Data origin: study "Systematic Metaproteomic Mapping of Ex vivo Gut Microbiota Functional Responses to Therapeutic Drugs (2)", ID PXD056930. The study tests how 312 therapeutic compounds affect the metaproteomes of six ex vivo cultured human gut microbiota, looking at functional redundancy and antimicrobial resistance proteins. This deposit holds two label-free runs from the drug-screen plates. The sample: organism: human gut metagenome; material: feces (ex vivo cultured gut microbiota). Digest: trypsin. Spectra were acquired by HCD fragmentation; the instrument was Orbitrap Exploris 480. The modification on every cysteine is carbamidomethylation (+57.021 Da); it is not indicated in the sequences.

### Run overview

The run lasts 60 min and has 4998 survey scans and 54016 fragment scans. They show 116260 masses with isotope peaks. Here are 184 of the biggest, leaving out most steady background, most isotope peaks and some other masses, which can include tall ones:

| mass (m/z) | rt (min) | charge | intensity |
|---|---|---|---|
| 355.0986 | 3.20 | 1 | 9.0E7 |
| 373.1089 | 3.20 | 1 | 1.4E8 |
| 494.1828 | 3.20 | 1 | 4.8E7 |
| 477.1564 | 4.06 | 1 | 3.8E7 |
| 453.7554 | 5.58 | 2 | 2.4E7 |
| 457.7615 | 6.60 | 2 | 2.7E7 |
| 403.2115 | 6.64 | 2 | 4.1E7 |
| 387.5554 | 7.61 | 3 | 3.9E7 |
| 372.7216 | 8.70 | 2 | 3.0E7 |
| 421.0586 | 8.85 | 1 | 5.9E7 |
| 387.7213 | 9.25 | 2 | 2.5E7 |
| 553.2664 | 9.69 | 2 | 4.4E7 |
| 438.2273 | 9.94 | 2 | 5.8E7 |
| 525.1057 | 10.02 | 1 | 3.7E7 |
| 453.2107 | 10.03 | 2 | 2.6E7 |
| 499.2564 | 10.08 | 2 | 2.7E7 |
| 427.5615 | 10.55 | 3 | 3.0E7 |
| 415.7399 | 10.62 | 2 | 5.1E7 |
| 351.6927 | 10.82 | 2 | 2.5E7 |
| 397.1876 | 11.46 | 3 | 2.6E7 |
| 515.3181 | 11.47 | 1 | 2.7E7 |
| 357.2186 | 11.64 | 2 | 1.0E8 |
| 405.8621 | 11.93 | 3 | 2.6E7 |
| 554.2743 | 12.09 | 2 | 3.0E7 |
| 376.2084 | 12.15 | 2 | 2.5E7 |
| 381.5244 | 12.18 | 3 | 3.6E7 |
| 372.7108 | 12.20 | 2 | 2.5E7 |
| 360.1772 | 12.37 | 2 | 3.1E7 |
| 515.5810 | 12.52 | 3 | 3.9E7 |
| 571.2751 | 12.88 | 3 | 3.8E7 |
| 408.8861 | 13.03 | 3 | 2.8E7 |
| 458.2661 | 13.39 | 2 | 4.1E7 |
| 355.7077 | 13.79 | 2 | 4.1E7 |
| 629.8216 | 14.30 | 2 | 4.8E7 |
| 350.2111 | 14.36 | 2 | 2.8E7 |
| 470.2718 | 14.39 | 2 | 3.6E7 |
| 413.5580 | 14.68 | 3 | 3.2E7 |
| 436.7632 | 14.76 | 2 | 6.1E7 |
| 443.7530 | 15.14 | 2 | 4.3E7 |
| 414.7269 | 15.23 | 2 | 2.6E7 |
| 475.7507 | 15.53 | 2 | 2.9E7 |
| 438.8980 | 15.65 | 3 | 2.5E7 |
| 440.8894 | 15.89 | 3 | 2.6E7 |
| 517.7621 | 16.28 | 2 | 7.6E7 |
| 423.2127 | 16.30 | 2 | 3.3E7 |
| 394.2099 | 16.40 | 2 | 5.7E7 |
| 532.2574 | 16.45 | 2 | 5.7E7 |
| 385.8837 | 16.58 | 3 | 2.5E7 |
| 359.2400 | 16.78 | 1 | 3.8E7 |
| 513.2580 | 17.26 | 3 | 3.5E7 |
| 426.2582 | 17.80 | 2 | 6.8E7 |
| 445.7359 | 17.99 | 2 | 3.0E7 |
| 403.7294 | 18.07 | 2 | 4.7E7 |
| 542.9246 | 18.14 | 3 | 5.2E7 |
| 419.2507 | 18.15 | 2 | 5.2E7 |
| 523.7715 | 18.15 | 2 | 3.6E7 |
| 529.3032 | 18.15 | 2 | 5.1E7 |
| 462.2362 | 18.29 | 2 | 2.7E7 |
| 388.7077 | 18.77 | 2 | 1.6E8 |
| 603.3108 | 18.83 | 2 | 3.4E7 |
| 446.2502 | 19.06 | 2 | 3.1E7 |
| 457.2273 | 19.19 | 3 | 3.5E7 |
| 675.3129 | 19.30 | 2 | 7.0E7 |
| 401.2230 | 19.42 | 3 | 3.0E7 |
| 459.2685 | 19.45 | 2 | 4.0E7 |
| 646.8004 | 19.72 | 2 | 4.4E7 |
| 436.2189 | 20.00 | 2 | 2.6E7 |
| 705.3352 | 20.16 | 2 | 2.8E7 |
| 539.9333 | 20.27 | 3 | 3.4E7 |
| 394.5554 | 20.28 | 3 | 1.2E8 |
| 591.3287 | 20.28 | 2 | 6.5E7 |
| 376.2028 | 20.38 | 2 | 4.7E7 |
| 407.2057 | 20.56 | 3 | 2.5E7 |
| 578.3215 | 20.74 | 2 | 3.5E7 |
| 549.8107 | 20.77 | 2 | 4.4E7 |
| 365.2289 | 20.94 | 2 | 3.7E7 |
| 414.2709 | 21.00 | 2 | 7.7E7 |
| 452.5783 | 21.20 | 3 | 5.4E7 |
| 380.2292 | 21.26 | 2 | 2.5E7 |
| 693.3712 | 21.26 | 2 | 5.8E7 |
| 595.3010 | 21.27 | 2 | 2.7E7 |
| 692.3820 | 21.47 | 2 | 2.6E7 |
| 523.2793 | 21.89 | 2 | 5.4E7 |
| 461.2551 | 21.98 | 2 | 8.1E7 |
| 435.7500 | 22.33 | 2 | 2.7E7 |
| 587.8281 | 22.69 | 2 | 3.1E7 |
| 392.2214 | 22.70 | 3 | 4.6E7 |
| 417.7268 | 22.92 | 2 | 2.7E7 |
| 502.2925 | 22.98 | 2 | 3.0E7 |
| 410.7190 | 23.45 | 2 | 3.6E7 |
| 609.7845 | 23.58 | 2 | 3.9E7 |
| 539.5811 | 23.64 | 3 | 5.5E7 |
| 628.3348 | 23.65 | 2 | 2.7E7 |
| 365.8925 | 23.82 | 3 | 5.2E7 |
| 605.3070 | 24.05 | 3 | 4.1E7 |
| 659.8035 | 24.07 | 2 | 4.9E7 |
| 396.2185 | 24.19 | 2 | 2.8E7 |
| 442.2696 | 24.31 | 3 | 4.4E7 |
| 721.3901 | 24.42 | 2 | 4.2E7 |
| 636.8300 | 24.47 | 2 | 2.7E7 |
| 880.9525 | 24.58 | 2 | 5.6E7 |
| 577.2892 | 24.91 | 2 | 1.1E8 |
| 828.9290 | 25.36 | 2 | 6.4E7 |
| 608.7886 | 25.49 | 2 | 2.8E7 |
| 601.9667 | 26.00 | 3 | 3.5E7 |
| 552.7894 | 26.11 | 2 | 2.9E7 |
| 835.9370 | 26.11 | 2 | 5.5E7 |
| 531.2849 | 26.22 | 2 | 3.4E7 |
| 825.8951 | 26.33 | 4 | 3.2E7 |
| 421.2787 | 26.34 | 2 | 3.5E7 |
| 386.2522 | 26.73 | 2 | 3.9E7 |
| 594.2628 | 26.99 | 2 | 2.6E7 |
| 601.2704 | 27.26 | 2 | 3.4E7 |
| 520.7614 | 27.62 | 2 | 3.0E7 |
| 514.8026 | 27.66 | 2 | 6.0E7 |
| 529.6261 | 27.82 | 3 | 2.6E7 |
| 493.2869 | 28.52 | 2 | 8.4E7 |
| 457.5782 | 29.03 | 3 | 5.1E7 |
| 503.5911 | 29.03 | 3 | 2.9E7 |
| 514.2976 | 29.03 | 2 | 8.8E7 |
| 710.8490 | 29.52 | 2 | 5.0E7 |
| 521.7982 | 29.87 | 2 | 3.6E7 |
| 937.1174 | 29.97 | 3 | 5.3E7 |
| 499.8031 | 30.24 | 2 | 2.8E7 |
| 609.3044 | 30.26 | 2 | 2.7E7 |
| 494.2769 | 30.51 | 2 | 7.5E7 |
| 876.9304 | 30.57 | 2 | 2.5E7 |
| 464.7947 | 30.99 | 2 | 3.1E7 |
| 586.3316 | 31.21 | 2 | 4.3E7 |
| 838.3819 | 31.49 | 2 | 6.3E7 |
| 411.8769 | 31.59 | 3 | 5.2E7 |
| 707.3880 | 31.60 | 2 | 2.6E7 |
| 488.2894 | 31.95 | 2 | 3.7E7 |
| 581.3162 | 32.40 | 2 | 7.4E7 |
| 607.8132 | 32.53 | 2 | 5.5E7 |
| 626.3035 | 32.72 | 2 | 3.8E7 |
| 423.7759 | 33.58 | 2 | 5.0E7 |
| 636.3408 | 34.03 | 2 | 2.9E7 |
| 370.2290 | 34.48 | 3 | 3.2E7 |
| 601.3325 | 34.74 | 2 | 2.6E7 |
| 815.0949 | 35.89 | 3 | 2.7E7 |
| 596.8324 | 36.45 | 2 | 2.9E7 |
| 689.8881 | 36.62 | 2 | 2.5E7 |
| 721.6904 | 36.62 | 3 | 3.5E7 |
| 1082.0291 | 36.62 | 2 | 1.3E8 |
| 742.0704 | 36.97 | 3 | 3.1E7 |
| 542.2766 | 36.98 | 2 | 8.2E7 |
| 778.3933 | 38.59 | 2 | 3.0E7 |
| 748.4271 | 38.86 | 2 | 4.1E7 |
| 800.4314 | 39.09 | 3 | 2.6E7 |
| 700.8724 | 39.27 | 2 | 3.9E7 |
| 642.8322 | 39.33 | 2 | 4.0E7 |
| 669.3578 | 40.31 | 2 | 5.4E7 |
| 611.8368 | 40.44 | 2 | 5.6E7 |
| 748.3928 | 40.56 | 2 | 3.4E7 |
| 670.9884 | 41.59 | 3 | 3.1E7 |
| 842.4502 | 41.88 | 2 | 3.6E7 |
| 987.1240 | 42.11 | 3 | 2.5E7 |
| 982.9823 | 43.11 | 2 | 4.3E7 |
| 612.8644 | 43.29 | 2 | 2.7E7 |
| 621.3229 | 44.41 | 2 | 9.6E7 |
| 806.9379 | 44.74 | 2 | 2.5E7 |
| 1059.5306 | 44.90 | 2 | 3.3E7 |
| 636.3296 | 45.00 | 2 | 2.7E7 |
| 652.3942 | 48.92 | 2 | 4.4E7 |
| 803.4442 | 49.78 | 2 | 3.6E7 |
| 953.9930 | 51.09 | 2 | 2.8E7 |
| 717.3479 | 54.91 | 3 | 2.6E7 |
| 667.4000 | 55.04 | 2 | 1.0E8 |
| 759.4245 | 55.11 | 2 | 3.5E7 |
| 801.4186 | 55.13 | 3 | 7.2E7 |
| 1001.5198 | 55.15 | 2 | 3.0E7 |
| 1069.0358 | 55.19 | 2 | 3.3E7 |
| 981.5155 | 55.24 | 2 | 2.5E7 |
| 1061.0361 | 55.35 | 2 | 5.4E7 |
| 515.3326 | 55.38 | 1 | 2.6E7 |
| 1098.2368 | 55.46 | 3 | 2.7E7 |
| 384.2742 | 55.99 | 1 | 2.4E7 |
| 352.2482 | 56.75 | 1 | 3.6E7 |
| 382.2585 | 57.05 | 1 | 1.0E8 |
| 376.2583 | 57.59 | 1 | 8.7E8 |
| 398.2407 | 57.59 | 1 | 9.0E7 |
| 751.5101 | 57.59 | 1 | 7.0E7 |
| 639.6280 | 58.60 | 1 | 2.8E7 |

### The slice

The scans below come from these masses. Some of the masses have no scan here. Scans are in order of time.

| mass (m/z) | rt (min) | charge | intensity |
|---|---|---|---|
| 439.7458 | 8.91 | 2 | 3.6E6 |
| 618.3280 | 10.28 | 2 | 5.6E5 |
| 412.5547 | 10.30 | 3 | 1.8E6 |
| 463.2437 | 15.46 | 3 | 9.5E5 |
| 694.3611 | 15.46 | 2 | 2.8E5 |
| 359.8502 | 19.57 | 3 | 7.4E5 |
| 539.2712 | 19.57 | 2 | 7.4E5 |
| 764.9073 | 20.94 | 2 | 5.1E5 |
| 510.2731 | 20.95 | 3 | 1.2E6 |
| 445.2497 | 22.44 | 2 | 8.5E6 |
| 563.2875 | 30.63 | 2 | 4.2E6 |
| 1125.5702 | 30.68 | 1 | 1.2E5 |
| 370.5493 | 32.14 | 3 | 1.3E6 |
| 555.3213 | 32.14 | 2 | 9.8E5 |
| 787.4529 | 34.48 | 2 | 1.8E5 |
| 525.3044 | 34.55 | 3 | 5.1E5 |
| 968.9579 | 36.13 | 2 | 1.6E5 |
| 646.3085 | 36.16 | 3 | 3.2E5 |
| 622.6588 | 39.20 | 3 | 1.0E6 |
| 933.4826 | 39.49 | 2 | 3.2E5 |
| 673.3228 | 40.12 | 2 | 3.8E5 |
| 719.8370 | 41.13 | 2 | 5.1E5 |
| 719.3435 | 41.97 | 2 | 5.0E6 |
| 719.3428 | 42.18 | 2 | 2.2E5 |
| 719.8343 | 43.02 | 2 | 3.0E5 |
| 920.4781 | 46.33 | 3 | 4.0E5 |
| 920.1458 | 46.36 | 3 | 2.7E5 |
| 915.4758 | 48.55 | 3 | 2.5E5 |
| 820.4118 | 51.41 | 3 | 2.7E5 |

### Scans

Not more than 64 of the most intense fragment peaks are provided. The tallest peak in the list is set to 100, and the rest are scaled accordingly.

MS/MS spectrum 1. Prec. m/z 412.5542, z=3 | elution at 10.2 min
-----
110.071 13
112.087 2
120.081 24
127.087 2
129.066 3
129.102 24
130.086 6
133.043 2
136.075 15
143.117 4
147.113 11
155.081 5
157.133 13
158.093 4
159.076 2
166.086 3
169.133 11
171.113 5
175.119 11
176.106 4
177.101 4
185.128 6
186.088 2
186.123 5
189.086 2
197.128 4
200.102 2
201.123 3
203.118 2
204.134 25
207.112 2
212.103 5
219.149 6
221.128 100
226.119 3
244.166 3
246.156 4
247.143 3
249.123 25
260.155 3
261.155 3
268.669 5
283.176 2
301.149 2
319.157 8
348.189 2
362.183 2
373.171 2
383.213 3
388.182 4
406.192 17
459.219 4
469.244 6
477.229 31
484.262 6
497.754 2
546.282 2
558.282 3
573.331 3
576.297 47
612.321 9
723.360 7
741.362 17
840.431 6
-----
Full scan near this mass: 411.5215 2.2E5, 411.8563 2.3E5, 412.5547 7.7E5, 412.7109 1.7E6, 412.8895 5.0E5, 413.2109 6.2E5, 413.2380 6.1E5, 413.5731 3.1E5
Matched peaks:
175.119 → y1
246.156 → y2
383.213 → y3
484.262 → y4
612.321 → y5
741.362 → y6
840.431 → y7
469.244 → y8²⁺
497.754 → y9²⁺
185.128 → b2
158.093 → y1-NH3
362.183 → y6-H2O²⁺
157.133 → a2
110.071 → imm H
112.087 → imm R-NH3
Hits:
1. LAGGPVEQTHAR, probability 0.99

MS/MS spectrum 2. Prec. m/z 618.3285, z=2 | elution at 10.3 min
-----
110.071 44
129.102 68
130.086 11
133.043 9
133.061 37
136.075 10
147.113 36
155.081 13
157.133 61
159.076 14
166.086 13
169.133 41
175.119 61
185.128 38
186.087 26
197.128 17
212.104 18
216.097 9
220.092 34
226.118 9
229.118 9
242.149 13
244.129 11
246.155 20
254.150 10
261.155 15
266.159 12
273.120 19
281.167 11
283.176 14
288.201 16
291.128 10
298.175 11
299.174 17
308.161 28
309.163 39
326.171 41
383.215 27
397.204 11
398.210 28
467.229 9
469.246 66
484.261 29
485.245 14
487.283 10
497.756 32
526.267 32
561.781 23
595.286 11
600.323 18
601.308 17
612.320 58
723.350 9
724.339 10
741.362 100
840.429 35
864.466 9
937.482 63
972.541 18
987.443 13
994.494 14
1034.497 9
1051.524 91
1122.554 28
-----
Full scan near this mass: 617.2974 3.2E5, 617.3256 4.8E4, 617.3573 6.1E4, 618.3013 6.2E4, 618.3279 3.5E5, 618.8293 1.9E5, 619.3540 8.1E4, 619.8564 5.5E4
The same neutral mass as scan 1, at another charge and at about the same time. The peaks in common include scan 1's y2, y3, y4, y5, y6, y7, y8²⁺ and y9²⁺.
Matched peaks:
175.119 → y1
246.155 → y2
383.215 → y3
484.261 → y4
612.320 → y5
741.362 → y6
840.429 → y7
937.482 → y8
469.246 → y8²⁺
497.756 → y9²⁺
1051.524 → y10
526.267 → y10²⁺
1122.554 → y11
561.781 → y11²⁺
185.128 → b2
242.149 → b3
299.174 → b4
723.350 → y6-H2O
724.339 → y6-NH3
1034.497 → y10-NH3
157.133 → a2
155.081 → int GP
169.133 → int PV-CO
186.087 → int AGG
197.128 → int PV
212.104 → int GGP
229.118 → int VE
254.150 → int GPV
308.161 → int PVE-H2O
326.171 → int PVE
110.071 → imm H
Hits:
1. LAGGPVEQTHAR, probability 0.99

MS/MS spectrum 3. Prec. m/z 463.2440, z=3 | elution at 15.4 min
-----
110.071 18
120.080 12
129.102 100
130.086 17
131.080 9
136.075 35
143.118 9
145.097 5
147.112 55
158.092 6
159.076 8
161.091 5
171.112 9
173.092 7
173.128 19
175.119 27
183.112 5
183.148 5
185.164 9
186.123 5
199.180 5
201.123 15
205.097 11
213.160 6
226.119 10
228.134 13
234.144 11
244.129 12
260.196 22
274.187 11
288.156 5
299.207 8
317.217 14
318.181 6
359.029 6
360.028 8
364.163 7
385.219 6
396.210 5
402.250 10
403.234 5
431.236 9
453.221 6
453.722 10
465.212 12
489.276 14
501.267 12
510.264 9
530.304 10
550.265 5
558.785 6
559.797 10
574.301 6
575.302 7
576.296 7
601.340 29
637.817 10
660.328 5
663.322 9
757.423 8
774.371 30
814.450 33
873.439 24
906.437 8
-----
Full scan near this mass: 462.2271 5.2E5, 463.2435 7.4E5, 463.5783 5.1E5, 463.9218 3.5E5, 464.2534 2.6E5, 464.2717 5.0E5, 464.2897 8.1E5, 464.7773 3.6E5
Matched peaks:
147.112 → y1
318.181 → y3
757.423 → y7
501.267 → y9²⁺
558.785 → y10²⁺
159.076 → b2
129.102 → y1-H2O
130.086 → y1-NH3
186.123 → y2-H2O
131.080 → a2
Hits:
1. SALDMLTPQLNGK, probability 0.85

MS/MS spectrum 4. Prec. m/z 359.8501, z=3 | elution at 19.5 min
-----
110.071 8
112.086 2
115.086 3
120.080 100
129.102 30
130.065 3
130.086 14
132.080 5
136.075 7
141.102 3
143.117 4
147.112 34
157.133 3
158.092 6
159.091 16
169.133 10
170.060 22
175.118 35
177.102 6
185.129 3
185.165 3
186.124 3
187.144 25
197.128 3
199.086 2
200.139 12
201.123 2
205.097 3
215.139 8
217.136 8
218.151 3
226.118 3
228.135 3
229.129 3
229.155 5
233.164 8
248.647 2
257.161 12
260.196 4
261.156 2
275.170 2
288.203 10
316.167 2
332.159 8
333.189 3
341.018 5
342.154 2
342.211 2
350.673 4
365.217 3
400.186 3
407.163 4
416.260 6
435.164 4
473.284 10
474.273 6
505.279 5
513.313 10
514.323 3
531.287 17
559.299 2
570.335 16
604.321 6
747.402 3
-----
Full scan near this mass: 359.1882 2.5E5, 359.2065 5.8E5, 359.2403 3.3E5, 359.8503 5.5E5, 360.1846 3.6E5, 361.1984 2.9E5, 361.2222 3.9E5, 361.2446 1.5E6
Matched peaks:
147.112 → y1
218.151 → y2
365.217 → y3
559.299 → y5
261.156 → b2
129.102 → y1-H2O
130.086 → y1-NH3
200.139 → y2-H2O
201.123 → y2-NH3
400.186 → y7-H2O²⁺
233.164 → a2
342.154 → int GHF
110.071 → imm H
120.080 → imm F
Hits:
1. FIEEGHFAK, probability 0.95

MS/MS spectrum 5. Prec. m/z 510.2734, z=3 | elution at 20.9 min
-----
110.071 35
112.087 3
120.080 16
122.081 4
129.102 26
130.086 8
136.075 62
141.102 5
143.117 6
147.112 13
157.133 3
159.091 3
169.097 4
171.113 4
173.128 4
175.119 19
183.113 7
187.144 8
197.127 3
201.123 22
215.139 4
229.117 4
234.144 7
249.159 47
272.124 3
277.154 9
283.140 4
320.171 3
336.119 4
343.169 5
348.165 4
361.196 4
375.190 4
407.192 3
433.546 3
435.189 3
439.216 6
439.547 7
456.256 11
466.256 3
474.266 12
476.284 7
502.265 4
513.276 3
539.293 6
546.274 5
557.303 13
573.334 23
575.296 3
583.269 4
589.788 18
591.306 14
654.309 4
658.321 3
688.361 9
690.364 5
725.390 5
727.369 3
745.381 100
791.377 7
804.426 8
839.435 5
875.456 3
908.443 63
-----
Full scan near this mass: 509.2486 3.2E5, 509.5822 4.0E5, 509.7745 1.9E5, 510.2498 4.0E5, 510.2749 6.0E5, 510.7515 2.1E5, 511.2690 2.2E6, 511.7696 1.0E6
Matched peaks:
175.119 → y1
476.284 → y4
591.306 → y5
804.426 → y7
875.456 → y8
343.169 → b3
456.256 → b4
557.303 → b5
725.390 → b7
839.435 → b8
539.293 → b5-H2O
112.087 → imm R-NH3
Hits:
1. RADITPANVDTVTR, probability 0.90
Apparently also in the isolation window: IYGDVVAER [z=2] - b2 277.154, y4 474.266, y5 573.334, y6 688.361, y7 745.381, y8 908.443

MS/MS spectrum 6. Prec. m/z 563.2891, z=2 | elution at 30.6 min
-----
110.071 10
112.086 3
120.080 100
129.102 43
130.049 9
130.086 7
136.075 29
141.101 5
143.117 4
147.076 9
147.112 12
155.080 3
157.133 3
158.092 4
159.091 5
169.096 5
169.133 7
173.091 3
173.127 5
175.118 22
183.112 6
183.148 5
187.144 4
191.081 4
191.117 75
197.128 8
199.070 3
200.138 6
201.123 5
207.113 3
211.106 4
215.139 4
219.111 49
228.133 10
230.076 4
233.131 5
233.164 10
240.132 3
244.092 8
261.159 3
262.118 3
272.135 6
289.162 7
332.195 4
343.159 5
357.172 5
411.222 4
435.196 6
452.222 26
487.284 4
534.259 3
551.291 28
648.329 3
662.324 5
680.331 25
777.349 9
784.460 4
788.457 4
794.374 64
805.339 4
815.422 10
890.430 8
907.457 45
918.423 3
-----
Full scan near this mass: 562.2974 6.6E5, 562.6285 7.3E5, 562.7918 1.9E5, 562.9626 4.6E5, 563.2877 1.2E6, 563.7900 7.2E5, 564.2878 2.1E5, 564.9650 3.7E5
Matched peaks:
175.118 → y1
289.162 → y2
452.222 → y3
551.291 → y4
680.331 → y5
794.374 → y6
907.457 → y7
219.111 → b2
332.195 → b3
158.092 → y1-NH3
272.135 → y2-NH3
435.196 → y3-NH3
534.259 → y4-NH3
662.324 → y5-H2O
777.349 → y6-NH3
890.430 → y7-NH3
191.117 → a2
200.138 → int LN-CO
228.133 → int LN
233.164 → int FL-CO
244.092 → int NE
261.159 → int FL
343.159 → int NEV
357.172 → int LNE
112.086 → imm R-NH3
120.080 → imm F
136.075 → imm Y
Hits:
1. AFLNEVYNR, probability 0.99

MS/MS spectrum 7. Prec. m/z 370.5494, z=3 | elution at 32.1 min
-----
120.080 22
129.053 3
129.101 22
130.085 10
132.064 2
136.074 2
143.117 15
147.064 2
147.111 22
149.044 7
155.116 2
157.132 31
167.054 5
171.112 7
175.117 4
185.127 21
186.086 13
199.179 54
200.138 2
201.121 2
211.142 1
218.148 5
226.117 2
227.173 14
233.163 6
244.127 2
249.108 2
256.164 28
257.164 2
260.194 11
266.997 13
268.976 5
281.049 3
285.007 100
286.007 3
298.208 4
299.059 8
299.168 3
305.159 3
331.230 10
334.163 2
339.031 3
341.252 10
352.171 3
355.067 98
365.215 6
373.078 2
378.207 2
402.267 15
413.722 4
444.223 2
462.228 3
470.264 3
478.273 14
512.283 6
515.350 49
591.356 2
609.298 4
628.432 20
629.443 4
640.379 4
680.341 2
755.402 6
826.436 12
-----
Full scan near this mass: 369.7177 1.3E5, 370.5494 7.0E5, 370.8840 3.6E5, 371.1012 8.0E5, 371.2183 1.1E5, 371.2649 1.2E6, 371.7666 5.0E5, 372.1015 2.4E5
Matched peaks:
147.111 → y1
218.148 → y2
365.215 → y3
512.283 → y4
640.379 → y5
755.402 → y6
378.207 → y6²⁺
826.436 → y7
413.722 → y7²⁺
171.112 → b2
129.101 → y1-H2O
130.085 → y1-NH3
200.138 → y2-H2O
201.121 → y2-NH3
143.117 → a2
120.080 → imm F
Hits:
1. VALADKFFAK, probability 0.99

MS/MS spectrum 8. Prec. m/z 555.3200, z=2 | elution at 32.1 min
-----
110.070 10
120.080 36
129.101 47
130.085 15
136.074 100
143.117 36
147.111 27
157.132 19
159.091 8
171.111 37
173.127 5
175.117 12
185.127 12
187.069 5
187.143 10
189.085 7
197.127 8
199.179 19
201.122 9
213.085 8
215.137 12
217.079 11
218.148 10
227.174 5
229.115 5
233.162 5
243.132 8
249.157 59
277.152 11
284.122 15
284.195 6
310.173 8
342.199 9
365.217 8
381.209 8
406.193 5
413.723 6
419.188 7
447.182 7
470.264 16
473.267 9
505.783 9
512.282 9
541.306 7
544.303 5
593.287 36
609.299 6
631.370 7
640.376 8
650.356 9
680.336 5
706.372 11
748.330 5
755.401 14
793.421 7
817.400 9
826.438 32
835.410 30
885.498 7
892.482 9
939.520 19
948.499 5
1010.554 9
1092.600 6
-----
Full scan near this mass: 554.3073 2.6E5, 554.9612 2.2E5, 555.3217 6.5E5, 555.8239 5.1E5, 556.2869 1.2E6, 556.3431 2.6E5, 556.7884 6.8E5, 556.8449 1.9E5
The same neutral mass as scan 7, in a different charge state and at about the same time. The peaks in common include that scan's y1, y2, y3, y4, y5, y6, y7 and y7²⁺.
Matched peaks:
147.111 → y1
218.148 → y2
365.217 → y3
512.282 → y4
640.376 → y5
755.401 → y6
826.438 → y7
413.723 → y7²⁺
939.520 → y8
1010.554 → y9
505.783 → y9²⁺
171.111 → b2
284.195 → b3
892.482 → b8
129.101 → y1-H2O
130.085 → y1-NH3
201.122 → y2-NH3
143.117 → a2
120.080 → imm F
Hits:
1. VALADKFFAK, probability 0.99
Apparently also in the isolation window: YIELPDAYK [z=2] - b2 277.152, y2 310.173, y3 381.209, b3 406.193, y5 593.287, y6 706.372, y7 835.410, y8 948.499

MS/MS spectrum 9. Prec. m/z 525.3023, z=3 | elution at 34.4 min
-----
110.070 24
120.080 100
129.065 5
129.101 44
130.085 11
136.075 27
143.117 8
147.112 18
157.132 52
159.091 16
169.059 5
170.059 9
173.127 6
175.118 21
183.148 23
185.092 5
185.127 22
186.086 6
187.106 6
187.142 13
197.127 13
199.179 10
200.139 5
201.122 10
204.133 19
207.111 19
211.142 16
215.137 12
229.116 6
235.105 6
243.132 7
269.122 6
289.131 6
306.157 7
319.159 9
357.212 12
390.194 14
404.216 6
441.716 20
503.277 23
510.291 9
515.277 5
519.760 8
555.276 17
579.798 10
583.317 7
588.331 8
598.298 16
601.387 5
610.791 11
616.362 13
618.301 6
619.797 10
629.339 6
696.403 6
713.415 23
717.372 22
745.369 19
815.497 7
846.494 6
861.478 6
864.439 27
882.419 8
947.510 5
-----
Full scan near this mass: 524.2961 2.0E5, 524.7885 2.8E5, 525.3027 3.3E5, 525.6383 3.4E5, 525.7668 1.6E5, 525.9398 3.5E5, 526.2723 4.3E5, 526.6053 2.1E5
Matched peaks:
147.112 → y1
204.133 → y2
319.159 → y3
390.194 → y4
503.277 → y5
616.362 → y6
713.415 → y7
357.212 → y7²⁺
947.510 → y9
861.478 → b8
129.101 → y1-H2O
130.085 → y1-NH3
187.106 → y2-NH3
515.277 → y10-NH3²⁺
629.339 → y12-H2O²⁺
696.403 → b7-H2O
510.291 → int PIIAD
120.080 → imm F
Hits:
1. LKGQTVSFPIIADGK, probability 0.99

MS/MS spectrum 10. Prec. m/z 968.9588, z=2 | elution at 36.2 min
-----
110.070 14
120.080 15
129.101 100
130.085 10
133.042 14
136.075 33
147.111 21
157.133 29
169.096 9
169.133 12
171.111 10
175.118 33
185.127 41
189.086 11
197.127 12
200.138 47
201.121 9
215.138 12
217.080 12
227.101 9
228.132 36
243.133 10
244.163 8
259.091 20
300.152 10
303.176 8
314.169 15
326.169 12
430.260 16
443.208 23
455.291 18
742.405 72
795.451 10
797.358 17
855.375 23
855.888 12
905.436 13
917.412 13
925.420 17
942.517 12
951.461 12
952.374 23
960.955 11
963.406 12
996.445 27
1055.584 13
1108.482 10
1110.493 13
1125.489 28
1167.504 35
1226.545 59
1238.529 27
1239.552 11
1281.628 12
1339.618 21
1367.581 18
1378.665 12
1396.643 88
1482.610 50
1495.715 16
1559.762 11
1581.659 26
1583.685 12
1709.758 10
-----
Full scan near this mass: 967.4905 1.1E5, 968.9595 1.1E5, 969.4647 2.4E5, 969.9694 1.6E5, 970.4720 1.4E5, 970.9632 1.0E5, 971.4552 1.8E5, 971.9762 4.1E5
Matched peaks:
175.118 → y1
303.176 → y2
963.406 → y8
1110.493 → y9
1167.504 → y10
1238.529 → y11
1367.581 → y12
1482.610 → y13
1581.659 → y14
1709.758 → y15
855.375 → y15²⁺
228.132 → b2
455.291 → b4
200.138 → a2
120.080 → imm F
Hits:
1. NIKVDEAGFEAAMEEQR, probability 0.99

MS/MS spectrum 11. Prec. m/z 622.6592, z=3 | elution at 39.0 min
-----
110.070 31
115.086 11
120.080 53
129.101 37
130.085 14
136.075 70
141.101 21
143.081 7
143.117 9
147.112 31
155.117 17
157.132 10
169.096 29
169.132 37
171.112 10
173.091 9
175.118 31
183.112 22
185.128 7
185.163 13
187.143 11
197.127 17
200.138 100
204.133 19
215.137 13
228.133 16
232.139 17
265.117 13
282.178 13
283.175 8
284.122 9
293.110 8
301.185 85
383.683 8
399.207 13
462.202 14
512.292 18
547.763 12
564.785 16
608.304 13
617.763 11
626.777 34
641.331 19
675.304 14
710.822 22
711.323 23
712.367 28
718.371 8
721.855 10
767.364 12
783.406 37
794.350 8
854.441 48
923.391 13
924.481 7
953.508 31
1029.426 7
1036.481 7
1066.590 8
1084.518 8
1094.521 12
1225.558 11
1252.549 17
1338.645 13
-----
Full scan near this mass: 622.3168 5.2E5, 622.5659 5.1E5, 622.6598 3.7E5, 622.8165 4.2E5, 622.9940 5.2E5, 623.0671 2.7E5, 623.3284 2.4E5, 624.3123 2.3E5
Matched peaks:
147.112 → y1
204.133 → y2
301.185 → y3
1084.518 → y9
721.855 → y13²⁺
228.133 → b2
129.101 → y1-H2O
130.085 → y1-NH3
283.175 → y3-H2O
200.138 → a2
110.070 → imm H
Hits:
1. NIPVGSTIHCIEMLPGK, probability 0.90
Apparently also in the isolation window: YEAHHGVEITDPAIVAAAELSHR [z=4] - y1 175.118, b2 293.110, y3 399.207, y4 512.292, y5 641.331, y6 712.367, y7 783.406, b7 794.350, y8 854.441, b8 923.391, y9 953.508, b9 1036.481, y10 1066.590, b11 1252.549

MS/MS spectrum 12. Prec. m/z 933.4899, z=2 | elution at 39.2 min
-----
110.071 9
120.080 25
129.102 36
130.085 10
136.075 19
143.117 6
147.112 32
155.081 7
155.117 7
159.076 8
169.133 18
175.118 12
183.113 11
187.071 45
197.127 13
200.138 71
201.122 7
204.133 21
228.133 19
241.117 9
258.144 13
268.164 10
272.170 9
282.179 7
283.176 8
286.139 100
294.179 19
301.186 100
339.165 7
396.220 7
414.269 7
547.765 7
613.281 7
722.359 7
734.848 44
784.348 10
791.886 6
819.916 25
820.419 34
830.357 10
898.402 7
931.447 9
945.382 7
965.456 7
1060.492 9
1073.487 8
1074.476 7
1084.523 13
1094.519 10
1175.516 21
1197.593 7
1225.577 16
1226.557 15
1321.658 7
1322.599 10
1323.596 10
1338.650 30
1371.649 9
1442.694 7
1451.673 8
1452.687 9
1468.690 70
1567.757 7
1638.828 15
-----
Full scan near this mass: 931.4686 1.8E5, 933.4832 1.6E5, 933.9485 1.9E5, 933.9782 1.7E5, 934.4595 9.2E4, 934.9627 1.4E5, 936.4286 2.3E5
The same neutral mass as scan 11, in a different charge state and at about the same time. The peaks in common include that scan's b2, y1, y2, y3 and y9.
Matched peaks:
147.112 → y1
204.133 → y2
301.186 → y3
414.269 → y4
1084.523 → y9
1442.694 → y13
1638.828 → y15
819.916 → y15²⁺
228.133 → b2
1321.658 → b12
1452.687 → b13
129.102 → y1-H2O
130.085 → y1-NH3
283.176 → y3-H2O
200.138 → a2
268.164 → int LPG
110.071 → imm H
820.419 → y15²⁺ 13C
Hits:
1. NIPVGSTIHCIEMLPGK, probability 0.90

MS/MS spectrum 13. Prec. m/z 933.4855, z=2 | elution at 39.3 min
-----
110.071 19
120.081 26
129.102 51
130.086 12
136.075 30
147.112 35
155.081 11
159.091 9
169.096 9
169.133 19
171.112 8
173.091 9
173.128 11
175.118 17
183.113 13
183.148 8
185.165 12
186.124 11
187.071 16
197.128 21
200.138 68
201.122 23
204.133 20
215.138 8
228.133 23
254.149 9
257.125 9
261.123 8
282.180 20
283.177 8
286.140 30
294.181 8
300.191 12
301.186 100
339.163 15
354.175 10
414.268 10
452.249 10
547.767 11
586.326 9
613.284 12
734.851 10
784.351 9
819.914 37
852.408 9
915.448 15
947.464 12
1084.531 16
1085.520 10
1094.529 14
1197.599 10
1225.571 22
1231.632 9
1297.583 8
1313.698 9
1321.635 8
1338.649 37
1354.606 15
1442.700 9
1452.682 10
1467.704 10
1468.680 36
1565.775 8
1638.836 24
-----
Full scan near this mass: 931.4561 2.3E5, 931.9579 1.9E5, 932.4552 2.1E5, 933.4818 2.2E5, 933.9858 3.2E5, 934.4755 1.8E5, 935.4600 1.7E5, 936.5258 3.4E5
The same neutral mass as scan 11, in a different charge state and at about the same time. Recurring here: that scan's b2, y1, y2, y3 and y9.
Matched peaks:
147.112 → y1
204.133 → y2
301.186 → y3
414.268 → y4
947.464 → y8
1084.531 → y9
1197.599 → y10
1442.700 → y13
1638.836 → y15
819.914 → y15²⁺
228.133 → b2
1321.635 → b12
1452.682 → b13
1565.775 → b14
129.102 → y1-H2O
130.086 → y1-NH3
186.124 → y2-H2O
283.177 → y3-H2O
200.138 → a2
254.149 → int PVG
110.071 → imm H
Hits:
1. NIPVGSTIHCIEMLPGK, probability 0.99

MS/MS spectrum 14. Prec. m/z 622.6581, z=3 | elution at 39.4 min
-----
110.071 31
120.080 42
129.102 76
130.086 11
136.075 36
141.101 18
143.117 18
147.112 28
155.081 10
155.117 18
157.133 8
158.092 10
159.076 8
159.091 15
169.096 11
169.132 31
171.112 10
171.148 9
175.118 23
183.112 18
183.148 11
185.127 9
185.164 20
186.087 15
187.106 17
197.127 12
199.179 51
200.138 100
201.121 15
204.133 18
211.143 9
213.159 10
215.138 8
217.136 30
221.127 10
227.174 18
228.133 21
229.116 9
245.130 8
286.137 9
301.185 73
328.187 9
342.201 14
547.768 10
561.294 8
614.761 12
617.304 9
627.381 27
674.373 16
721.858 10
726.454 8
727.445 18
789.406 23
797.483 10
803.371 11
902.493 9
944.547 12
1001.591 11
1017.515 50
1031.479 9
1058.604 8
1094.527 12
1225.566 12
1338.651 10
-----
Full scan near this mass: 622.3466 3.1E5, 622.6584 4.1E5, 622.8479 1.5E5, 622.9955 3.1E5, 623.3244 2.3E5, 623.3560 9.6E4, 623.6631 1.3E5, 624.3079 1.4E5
The same precursor as scan 11 and at about the same time. The peaks in common include scan 11's b2, y1, y2, y3 and y13²⁺.
Matched peaks:
147.112 → y1
204.133 → y2
301.185 → y3
721.858 → y13²⁺
228.133 → b2
129.102 → y1-H2O
130.086 → y1-NH3
187.106 → y2-NH3
200.138 → a2
110.071 → imm H
Hits:
1. NIPVGSTIHCIEMLPGK, probability 0.90

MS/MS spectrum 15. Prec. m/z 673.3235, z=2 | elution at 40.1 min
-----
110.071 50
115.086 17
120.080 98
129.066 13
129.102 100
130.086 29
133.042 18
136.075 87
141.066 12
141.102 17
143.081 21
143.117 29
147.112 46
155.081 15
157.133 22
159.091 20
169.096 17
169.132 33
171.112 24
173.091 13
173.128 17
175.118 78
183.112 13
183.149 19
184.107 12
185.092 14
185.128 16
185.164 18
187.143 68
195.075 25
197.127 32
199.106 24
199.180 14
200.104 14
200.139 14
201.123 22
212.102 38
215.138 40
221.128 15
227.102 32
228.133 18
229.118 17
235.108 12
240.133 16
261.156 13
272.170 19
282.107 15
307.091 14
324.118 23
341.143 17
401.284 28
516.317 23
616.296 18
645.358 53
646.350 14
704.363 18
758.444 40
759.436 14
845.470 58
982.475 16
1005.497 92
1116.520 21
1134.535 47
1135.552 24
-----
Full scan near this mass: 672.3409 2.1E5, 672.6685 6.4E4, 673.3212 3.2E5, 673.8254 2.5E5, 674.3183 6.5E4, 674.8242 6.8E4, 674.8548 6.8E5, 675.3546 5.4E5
Matched peaks:
175.118 → y1
401.284 → y3
516.317 → y4
645.358 → y5
758.444 → y6
845.470 → y7
1005.497 → y8
1134.535 → y9
616.296 → y10²⁺
212.102 → b2
341.143 → b3
1116.520 → y9-H2O
195.075 → b2-NH3
324.118 → b3-NH3
184.107 → a2
133.042 → imm C(cam)
Hits:
1. NPECSIEDLIR, probability 0.99

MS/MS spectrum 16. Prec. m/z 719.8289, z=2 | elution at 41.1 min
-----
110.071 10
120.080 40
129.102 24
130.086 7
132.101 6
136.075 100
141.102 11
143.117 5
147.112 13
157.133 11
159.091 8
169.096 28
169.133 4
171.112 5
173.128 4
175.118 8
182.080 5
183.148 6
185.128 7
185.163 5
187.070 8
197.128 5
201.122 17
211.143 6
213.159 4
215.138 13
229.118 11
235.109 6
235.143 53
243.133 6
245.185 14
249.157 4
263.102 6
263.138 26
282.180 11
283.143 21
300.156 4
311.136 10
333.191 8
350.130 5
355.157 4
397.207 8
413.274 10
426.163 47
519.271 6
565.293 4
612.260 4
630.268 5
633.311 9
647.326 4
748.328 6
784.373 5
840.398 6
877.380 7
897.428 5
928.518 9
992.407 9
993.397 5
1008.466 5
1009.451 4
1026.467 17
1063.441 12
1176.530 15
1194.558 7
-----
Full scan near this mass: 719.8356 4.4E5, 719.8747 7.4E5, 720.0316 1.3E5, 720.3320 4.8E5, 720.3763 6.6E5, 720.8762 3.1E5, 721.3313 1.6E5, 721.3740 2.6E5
Matched peaks:
147.112 → y1
333.191 → y2
519.271 → y3
633.311 → y4
877.380 → y6
992.407 → y7
1063.441 → y8
1176.530 → y9
263.138 → b2
129.102 → y1-H2O
130.086 → y1-NH3
235.143 → a2
300.156 → int LAD
136.075 → imm Y
159.091 → imm W
Hits:
1. YVLADEN[Deamidated]NWWK, probability 0.85
2. YVLADENN[Deamidated]WWK, probability 0.05

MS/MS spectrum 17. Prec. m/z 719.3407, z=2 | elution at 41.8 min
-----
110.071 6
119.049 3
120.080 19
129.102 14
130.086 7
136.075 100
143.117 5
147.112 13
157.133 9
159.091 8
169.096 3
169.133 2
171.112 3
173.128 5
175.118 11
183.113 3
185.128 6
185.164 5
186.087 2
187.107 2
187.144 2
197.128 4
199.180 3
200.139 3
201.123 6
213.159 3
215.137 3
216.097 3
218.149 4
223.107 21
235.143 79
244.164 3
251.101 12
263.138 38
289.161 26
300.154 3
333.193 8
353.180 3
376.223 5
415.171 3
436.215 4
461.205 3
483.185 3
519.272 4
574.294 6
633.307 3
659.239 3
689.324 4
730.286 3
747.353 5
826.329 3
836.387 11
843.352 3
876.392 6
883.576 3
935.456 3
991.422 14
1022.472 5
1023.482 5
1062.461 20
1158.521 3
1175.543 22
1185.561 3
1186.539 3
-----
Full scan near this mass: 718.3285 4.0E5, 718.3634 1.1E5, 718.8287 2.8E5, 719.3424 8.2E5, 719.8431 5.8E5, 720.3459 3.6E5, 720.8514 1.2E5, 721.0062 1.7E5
Compared with scan 16, this peptide measures about 0.98 Da lighter. The peaks in common include scan 16's b2, y1, y2, y3 and y4. Moved by the same mass: scan 16's y6 to 876.392, y7 to 991.422, y8 to 1062.461, y9 to 1175.543.
Matched peaks:
147.112 → y1
333.193 → y2
519.272 → y3
633.307 → y4
747.353 → y5
876.392 → y6
991.422 → y7
1062.461 → y8
1175.543 → y9
263.138 → b2
376.223 → b3
129.102 → y1-H2O
130.086 → y1-NH3
1158.521 → y9-NH3
235.143 → a2
157.133 → int LA-CO
185.128 → int LA
185.164 → int VL-CO
213.159 → int VL
300.154 → int LAD
415.171 → int NNW
136.075 → imm Y
159.091 → imm W
Hits:
1. YVLADENNWWK, probability 0.99

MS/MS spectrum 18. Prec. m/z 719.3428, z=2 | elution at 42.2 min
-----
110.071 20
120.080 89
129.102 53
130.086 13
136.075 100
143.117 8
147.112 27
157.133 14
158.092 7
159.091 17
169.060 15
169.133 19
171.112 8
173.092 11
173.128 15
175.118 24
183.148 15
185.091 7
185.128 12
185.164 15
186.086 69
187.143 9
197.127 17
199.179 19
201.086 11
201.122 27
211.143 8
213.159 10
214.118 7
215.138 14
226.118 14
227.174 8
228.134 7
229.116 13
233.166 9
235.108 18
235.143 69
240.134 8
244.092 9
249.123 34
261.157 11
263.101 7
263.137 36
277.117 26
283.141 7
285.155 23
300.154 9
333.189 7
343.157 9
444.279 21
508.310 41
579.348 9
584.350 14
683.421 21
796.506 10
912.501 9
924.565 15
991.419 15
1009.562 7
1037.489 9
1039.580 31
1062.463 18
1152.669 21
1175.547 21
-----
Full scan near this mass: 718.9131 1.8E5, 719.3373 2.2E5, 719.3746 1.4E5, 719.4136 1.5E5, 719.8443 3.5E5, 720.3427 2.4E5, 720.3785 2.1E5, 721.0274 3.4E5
Same precursor as scan 17 and at about the same time. The peaks in common include scan 17's b2, y1, y2, y7, y8 and y9.
Matched peaks:
147.112 → y1
333.189 → y2
991.419 → y7
1062.463 → y8
1175.547 → y9
263.137 → b2
129.102 → y1-H2O
130.086 → y1-NH3
235.143 → a2
300.154 → int LAD
136.075 → imm Y
159.091 → imm W
Hits:
1. YVLADENNWWK, probability 0.99

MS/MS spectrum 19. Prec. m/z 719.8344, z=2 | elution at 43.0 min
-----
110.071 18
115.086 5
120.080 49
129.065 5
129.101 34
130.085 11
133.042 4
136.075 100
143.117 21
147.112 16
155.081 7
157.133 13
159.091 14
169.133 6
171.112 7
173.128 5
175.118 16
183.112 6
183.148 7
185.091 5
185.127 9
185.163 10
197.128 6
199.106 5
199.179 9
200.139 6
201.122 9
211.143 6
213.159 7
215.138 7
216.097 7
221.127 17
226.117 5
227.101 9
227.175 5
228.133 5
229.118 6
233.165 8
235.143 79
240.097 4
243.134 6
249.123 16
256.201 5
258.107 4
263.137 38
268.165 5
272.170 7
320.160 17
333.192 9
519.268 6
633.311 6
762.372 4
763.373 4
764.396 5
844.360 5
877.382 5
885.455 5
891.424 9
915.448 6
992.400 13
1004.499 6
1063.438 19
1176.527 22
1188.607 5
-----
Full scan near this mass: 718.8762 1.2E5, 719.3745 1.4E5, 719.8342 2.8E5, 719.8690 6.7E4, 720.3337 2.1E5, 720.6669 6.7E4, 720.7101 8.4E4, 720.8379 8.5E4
The same precursor as scan 16, but 2 min later. Recurring here: that scan's y1, y2, y3, y4, y6, y7, y8 and y9.
Matched peaks:
147.112 → y1
333.192 → y2
519.268 → y3
633.311 → y4
877.382 → y6
992.400 → y7
1063.438 → y8
1176.527 → y9
263.137 → b2
129.101 → y1-H2O
130.085 → y1-NH3
235.143 → a2
157.133 → int LA-CO
185.127 → int LA
185.163 → int VL-CO
213.159 → int VL
136.075 → imm Y
159.091 → imm W
Hits:
1. YVLADEN[Deamidated]NWWK, probability 0.90
2. YVLADENN[Deamidated]WWK, probability 0.05

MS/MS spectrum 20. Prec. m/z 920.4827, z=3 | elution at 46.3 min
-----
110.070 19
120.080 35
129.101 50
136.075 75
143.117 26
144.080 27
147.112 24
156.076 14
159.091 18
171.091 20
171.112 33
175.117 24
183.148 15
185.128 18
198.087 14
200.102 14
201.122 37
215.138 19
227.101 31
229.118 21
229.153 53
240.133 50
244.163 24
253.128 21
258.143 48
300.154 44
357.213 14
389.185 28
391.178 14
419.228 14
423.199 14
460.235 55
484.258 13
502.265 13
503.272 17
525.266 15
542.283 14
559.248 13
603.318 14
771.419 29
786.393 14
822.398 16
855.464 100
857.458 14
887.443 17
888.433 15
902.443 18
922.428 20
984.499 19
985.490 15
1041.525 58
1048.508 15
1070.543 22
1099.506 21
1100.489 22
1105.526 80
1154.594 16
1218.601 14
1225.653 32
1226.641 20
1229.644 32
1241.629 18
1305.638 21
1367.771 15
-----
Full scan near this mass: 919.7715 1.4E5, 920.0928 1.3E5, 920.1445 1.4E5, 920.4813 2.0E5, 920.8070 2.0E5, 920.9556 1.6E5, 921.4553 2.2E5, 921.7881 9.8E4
Matched peaks:
175.117 → y1
423.199 → y3
822.398 → y7
460.235 → y8²⁺
1048.508 → y9
1105.526 → y10
1218.601 → y11
1305.638 → y12
258.143 → b3
357.213 → b4
542.283 → b6
1070.543 → b12
855.464 → y8-CH4SO
902.443 → y8-NH3
984.499 → y9-CH4SO
1041.525 → y10-CH4SO
240.133 → b3-H2O
525.266 → b6-NH3
300.154 → int IGE
Hits:
1. GSIVNAGESVGVIAAQSIGEPGTQLTM[Oxidation]R with an M+1 precursor, probability 0.85

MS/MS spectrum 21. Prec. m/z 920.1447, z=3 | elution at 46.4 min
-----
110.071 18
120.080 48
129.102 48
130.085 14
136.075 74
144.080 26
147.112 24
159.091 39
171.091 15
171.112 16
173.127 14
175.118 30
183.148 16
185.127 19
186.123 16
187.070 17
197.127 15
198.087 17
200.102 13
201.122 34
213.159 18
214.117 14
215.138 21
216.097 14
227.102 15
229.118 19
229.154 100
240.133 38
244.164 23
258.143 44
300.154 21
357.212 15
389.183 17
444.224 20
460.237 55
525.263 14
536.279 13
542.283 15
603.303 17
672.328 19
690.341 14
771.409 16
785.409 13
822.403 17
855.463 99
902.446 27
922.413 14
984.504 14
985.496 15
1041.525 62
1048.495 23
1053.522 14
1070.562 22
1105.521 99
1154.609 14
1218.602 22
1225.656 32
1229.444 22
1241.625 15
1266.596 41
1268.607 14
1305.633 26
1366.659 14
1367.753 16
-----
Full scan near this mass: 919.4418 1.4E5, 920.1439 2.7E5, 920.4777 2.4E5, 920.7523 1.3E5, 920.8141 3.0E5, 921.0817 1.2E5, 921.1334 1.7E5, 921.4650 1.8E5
Matched peaks:
175.118 → y1
536.279 → y4
822.403 → y7
460.237 → y8²⁺
1048.495 → y9
1105.521 → y10
1218.602 → y11
1305.633 → y12
258.143 → b3
357.212 → b4
542.283 → b6
1070.562 → b12
855.463 → y8-CH4SO
902.446 → y8-NH3
984.504 → y9-CH4SO
1041.525 → y10-CH4SO
1154.609 → y11-CH4SO
240.133 → b3-H2O
525.263 → b6-NH3
1053.522 → b12-NH3
300.154 → int IGE
Hits:
1. GSIVNAGESVGVIAAQSIGEPGTQLTM[Oxidation]R, probability 0.90

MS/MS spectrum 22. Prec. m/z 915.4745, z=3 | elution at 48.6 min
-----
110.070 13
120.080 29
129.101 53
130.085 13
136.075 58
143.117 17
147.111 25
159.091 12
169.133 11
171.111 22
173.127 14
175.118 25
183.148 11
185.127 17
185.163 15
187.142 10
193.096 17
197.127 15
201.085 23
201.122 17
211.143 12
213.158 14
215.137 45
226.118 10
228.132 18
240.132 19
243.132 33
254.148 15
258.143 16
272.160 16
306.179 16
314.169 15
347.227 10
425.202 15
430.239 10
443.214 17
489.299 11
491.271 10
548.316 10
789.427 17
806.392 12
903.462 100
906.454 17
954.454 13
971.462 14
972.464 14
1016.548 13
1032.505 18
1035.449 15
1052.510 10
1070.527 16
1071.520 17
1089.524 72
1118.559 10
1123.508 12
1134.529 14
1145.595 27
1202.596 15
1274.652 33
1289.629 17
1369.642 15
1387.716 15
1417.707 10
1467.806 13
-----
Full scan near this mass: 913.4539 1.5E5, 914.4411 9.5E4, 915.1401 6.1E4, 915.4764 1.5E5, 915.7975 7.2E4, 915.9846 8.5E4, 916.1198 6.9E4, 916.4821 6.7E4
Matched peaks:
175.118 → y1
903.462 → y8
1032.505 → y9
1089.524 → y10
1202.596 → y11
1289.629 → y12
1417.707 → y13
258.143 → b3
971.462 → b11
1070.527 → b12
1071.520 → y10-H2O
906.454 → y18-NH3²⁺
240.132 → b3-H2O
954.454 → b11-NH3
1052.510 → b12-H2O
972.464 → b11 13C
Hits:
1. GSIVNAGESVGVIAAQSIGEPGTQLTMR with an M+2 precursor, probability 0.80
2. GSIVN[Deamidated]AGESVGVIAAQSIGEPGTQLTMR with an M+1 precursor, probability 0.05

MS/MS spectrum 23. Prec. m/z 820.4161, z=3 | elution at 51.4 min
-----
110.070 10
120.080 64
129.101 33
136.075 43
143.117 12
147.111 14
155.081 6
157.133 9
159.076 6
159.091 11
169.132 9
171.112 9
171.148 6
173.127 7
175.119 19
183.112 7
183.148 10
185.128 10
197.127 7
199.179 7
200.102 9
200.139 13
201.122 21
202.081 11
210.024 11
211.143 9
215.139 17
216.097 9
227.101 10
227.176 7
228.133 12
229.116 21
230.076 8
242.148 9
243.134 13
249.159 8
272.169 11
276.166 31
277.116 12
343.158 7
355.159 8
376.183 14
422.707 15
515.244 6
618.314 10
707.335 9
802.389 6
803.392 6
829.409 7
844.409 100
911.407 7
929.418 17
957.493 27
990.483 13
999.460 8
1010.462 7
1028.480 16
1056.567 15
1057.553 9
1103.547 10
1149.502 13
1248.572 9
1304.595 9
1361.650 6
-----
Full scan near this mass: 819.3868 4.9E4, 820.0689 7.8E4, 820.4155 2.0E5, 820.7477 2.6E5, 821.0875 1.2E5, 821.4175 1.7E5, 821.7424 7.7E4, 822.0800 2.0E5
Matched peaks:
175.119 → y1
276.166 → y2
618.314 → y5
844.409 → y7
422.707 → y7²⁺
957.493 → y8
1056.567 → y9
243.134 → b2
929.418 → b8
1028.480 → b9
1304.595 → b11
911.407 → b8-H2O
1010.462 → b9-H2O
215.139 → a2
173.127 → int SL-CO
183.112 → int SL-H2O
183.148 → int IP-CO
200.139 → int QV-CO
201.122 → int SL
211.143 → int IP
216.097 → int QS
227.101 → int PE
228.133 → int QV
229.116 → int EV
242.148 → int LQ
277.116 → int FE
343.158 → int QVD
355.159 → int PEQ
376.183 → int VFE
120.080 → imm F
Hits:
1. IEDDQSLQVFEVVIPEQVDTR, probability 0.99

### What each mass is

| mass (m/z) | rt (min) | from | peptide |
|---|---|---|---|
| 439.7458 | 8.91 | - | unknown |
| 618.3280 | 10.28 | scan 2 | LAGGPVEQTHAR |
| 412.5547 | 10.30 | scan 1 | LAGGPVEQTHAR |
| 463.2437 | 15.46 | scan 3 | SALDMLTPQLNGK |
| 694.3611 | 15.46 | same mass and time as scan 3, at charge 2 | SALDMLTPQLNGK |
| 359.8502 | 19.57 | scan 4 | FIEEGHFAK |
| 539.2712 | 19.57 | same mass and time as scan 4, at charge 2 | FIEEGHFAK |
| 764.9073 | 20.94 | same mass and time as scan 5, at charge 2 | RADITPANVDTVTR |
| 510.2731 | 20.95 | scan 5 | RADITPANVDTVTR |
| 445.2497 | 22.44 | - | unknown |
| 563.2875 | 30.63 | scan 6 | AFLNEVYNR |
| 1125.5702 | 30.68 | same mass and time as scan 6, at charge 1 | AFLNEVYNR |
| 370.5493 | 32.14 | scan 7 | VALADKFFAK |
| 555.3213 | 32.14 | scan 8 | VALADKFFAK |
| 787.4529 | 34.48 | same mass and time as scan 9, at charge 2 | LKGQTVSFPIIADGK |
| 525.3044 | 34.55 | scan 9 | LKGQTVSFPIIADGK |
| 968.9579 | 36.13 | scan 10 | NIKVDEAGFEAAMEEQR |
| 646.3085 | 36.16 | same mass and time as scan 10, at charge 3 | NIKVDEAGFEAAMEEQR |
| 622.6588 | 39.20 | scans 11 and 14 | NIPVGSTIHCIEMLPGK |
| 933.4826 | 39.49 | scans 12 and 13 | NIPVGSTIHCIEMLPGK |
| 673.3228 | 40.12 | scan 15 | NPECSIEDLIR |
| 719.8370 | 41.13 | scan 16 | YVLADEN[Deamidated]NWWK (site uncertain) |
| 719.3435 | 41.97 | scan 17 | YVLADENNWWK |
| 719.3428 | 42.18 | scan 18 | YVLADENNWWK |
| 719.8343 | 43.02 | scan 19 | YVLADEN[Deamidated]NWWK (site uncertain) |
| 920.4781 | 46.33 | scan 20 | GSIVNAGESVGVIAAQSIGEPGTQLTM[Oxidation]R with an M+1 precursor |
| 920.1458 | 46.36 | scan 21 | GSIVNAGESVGVIAAQSIGEPGTQLTM[Oxidation]R |
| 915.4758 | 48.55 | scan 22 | GSIVNAGESVGVIAAQSIGEPGTQLTMR with an M+2 precursor (uncertain) |
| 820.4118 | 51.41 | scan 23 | IEDDQSLQVFEVVIPEQVDTR |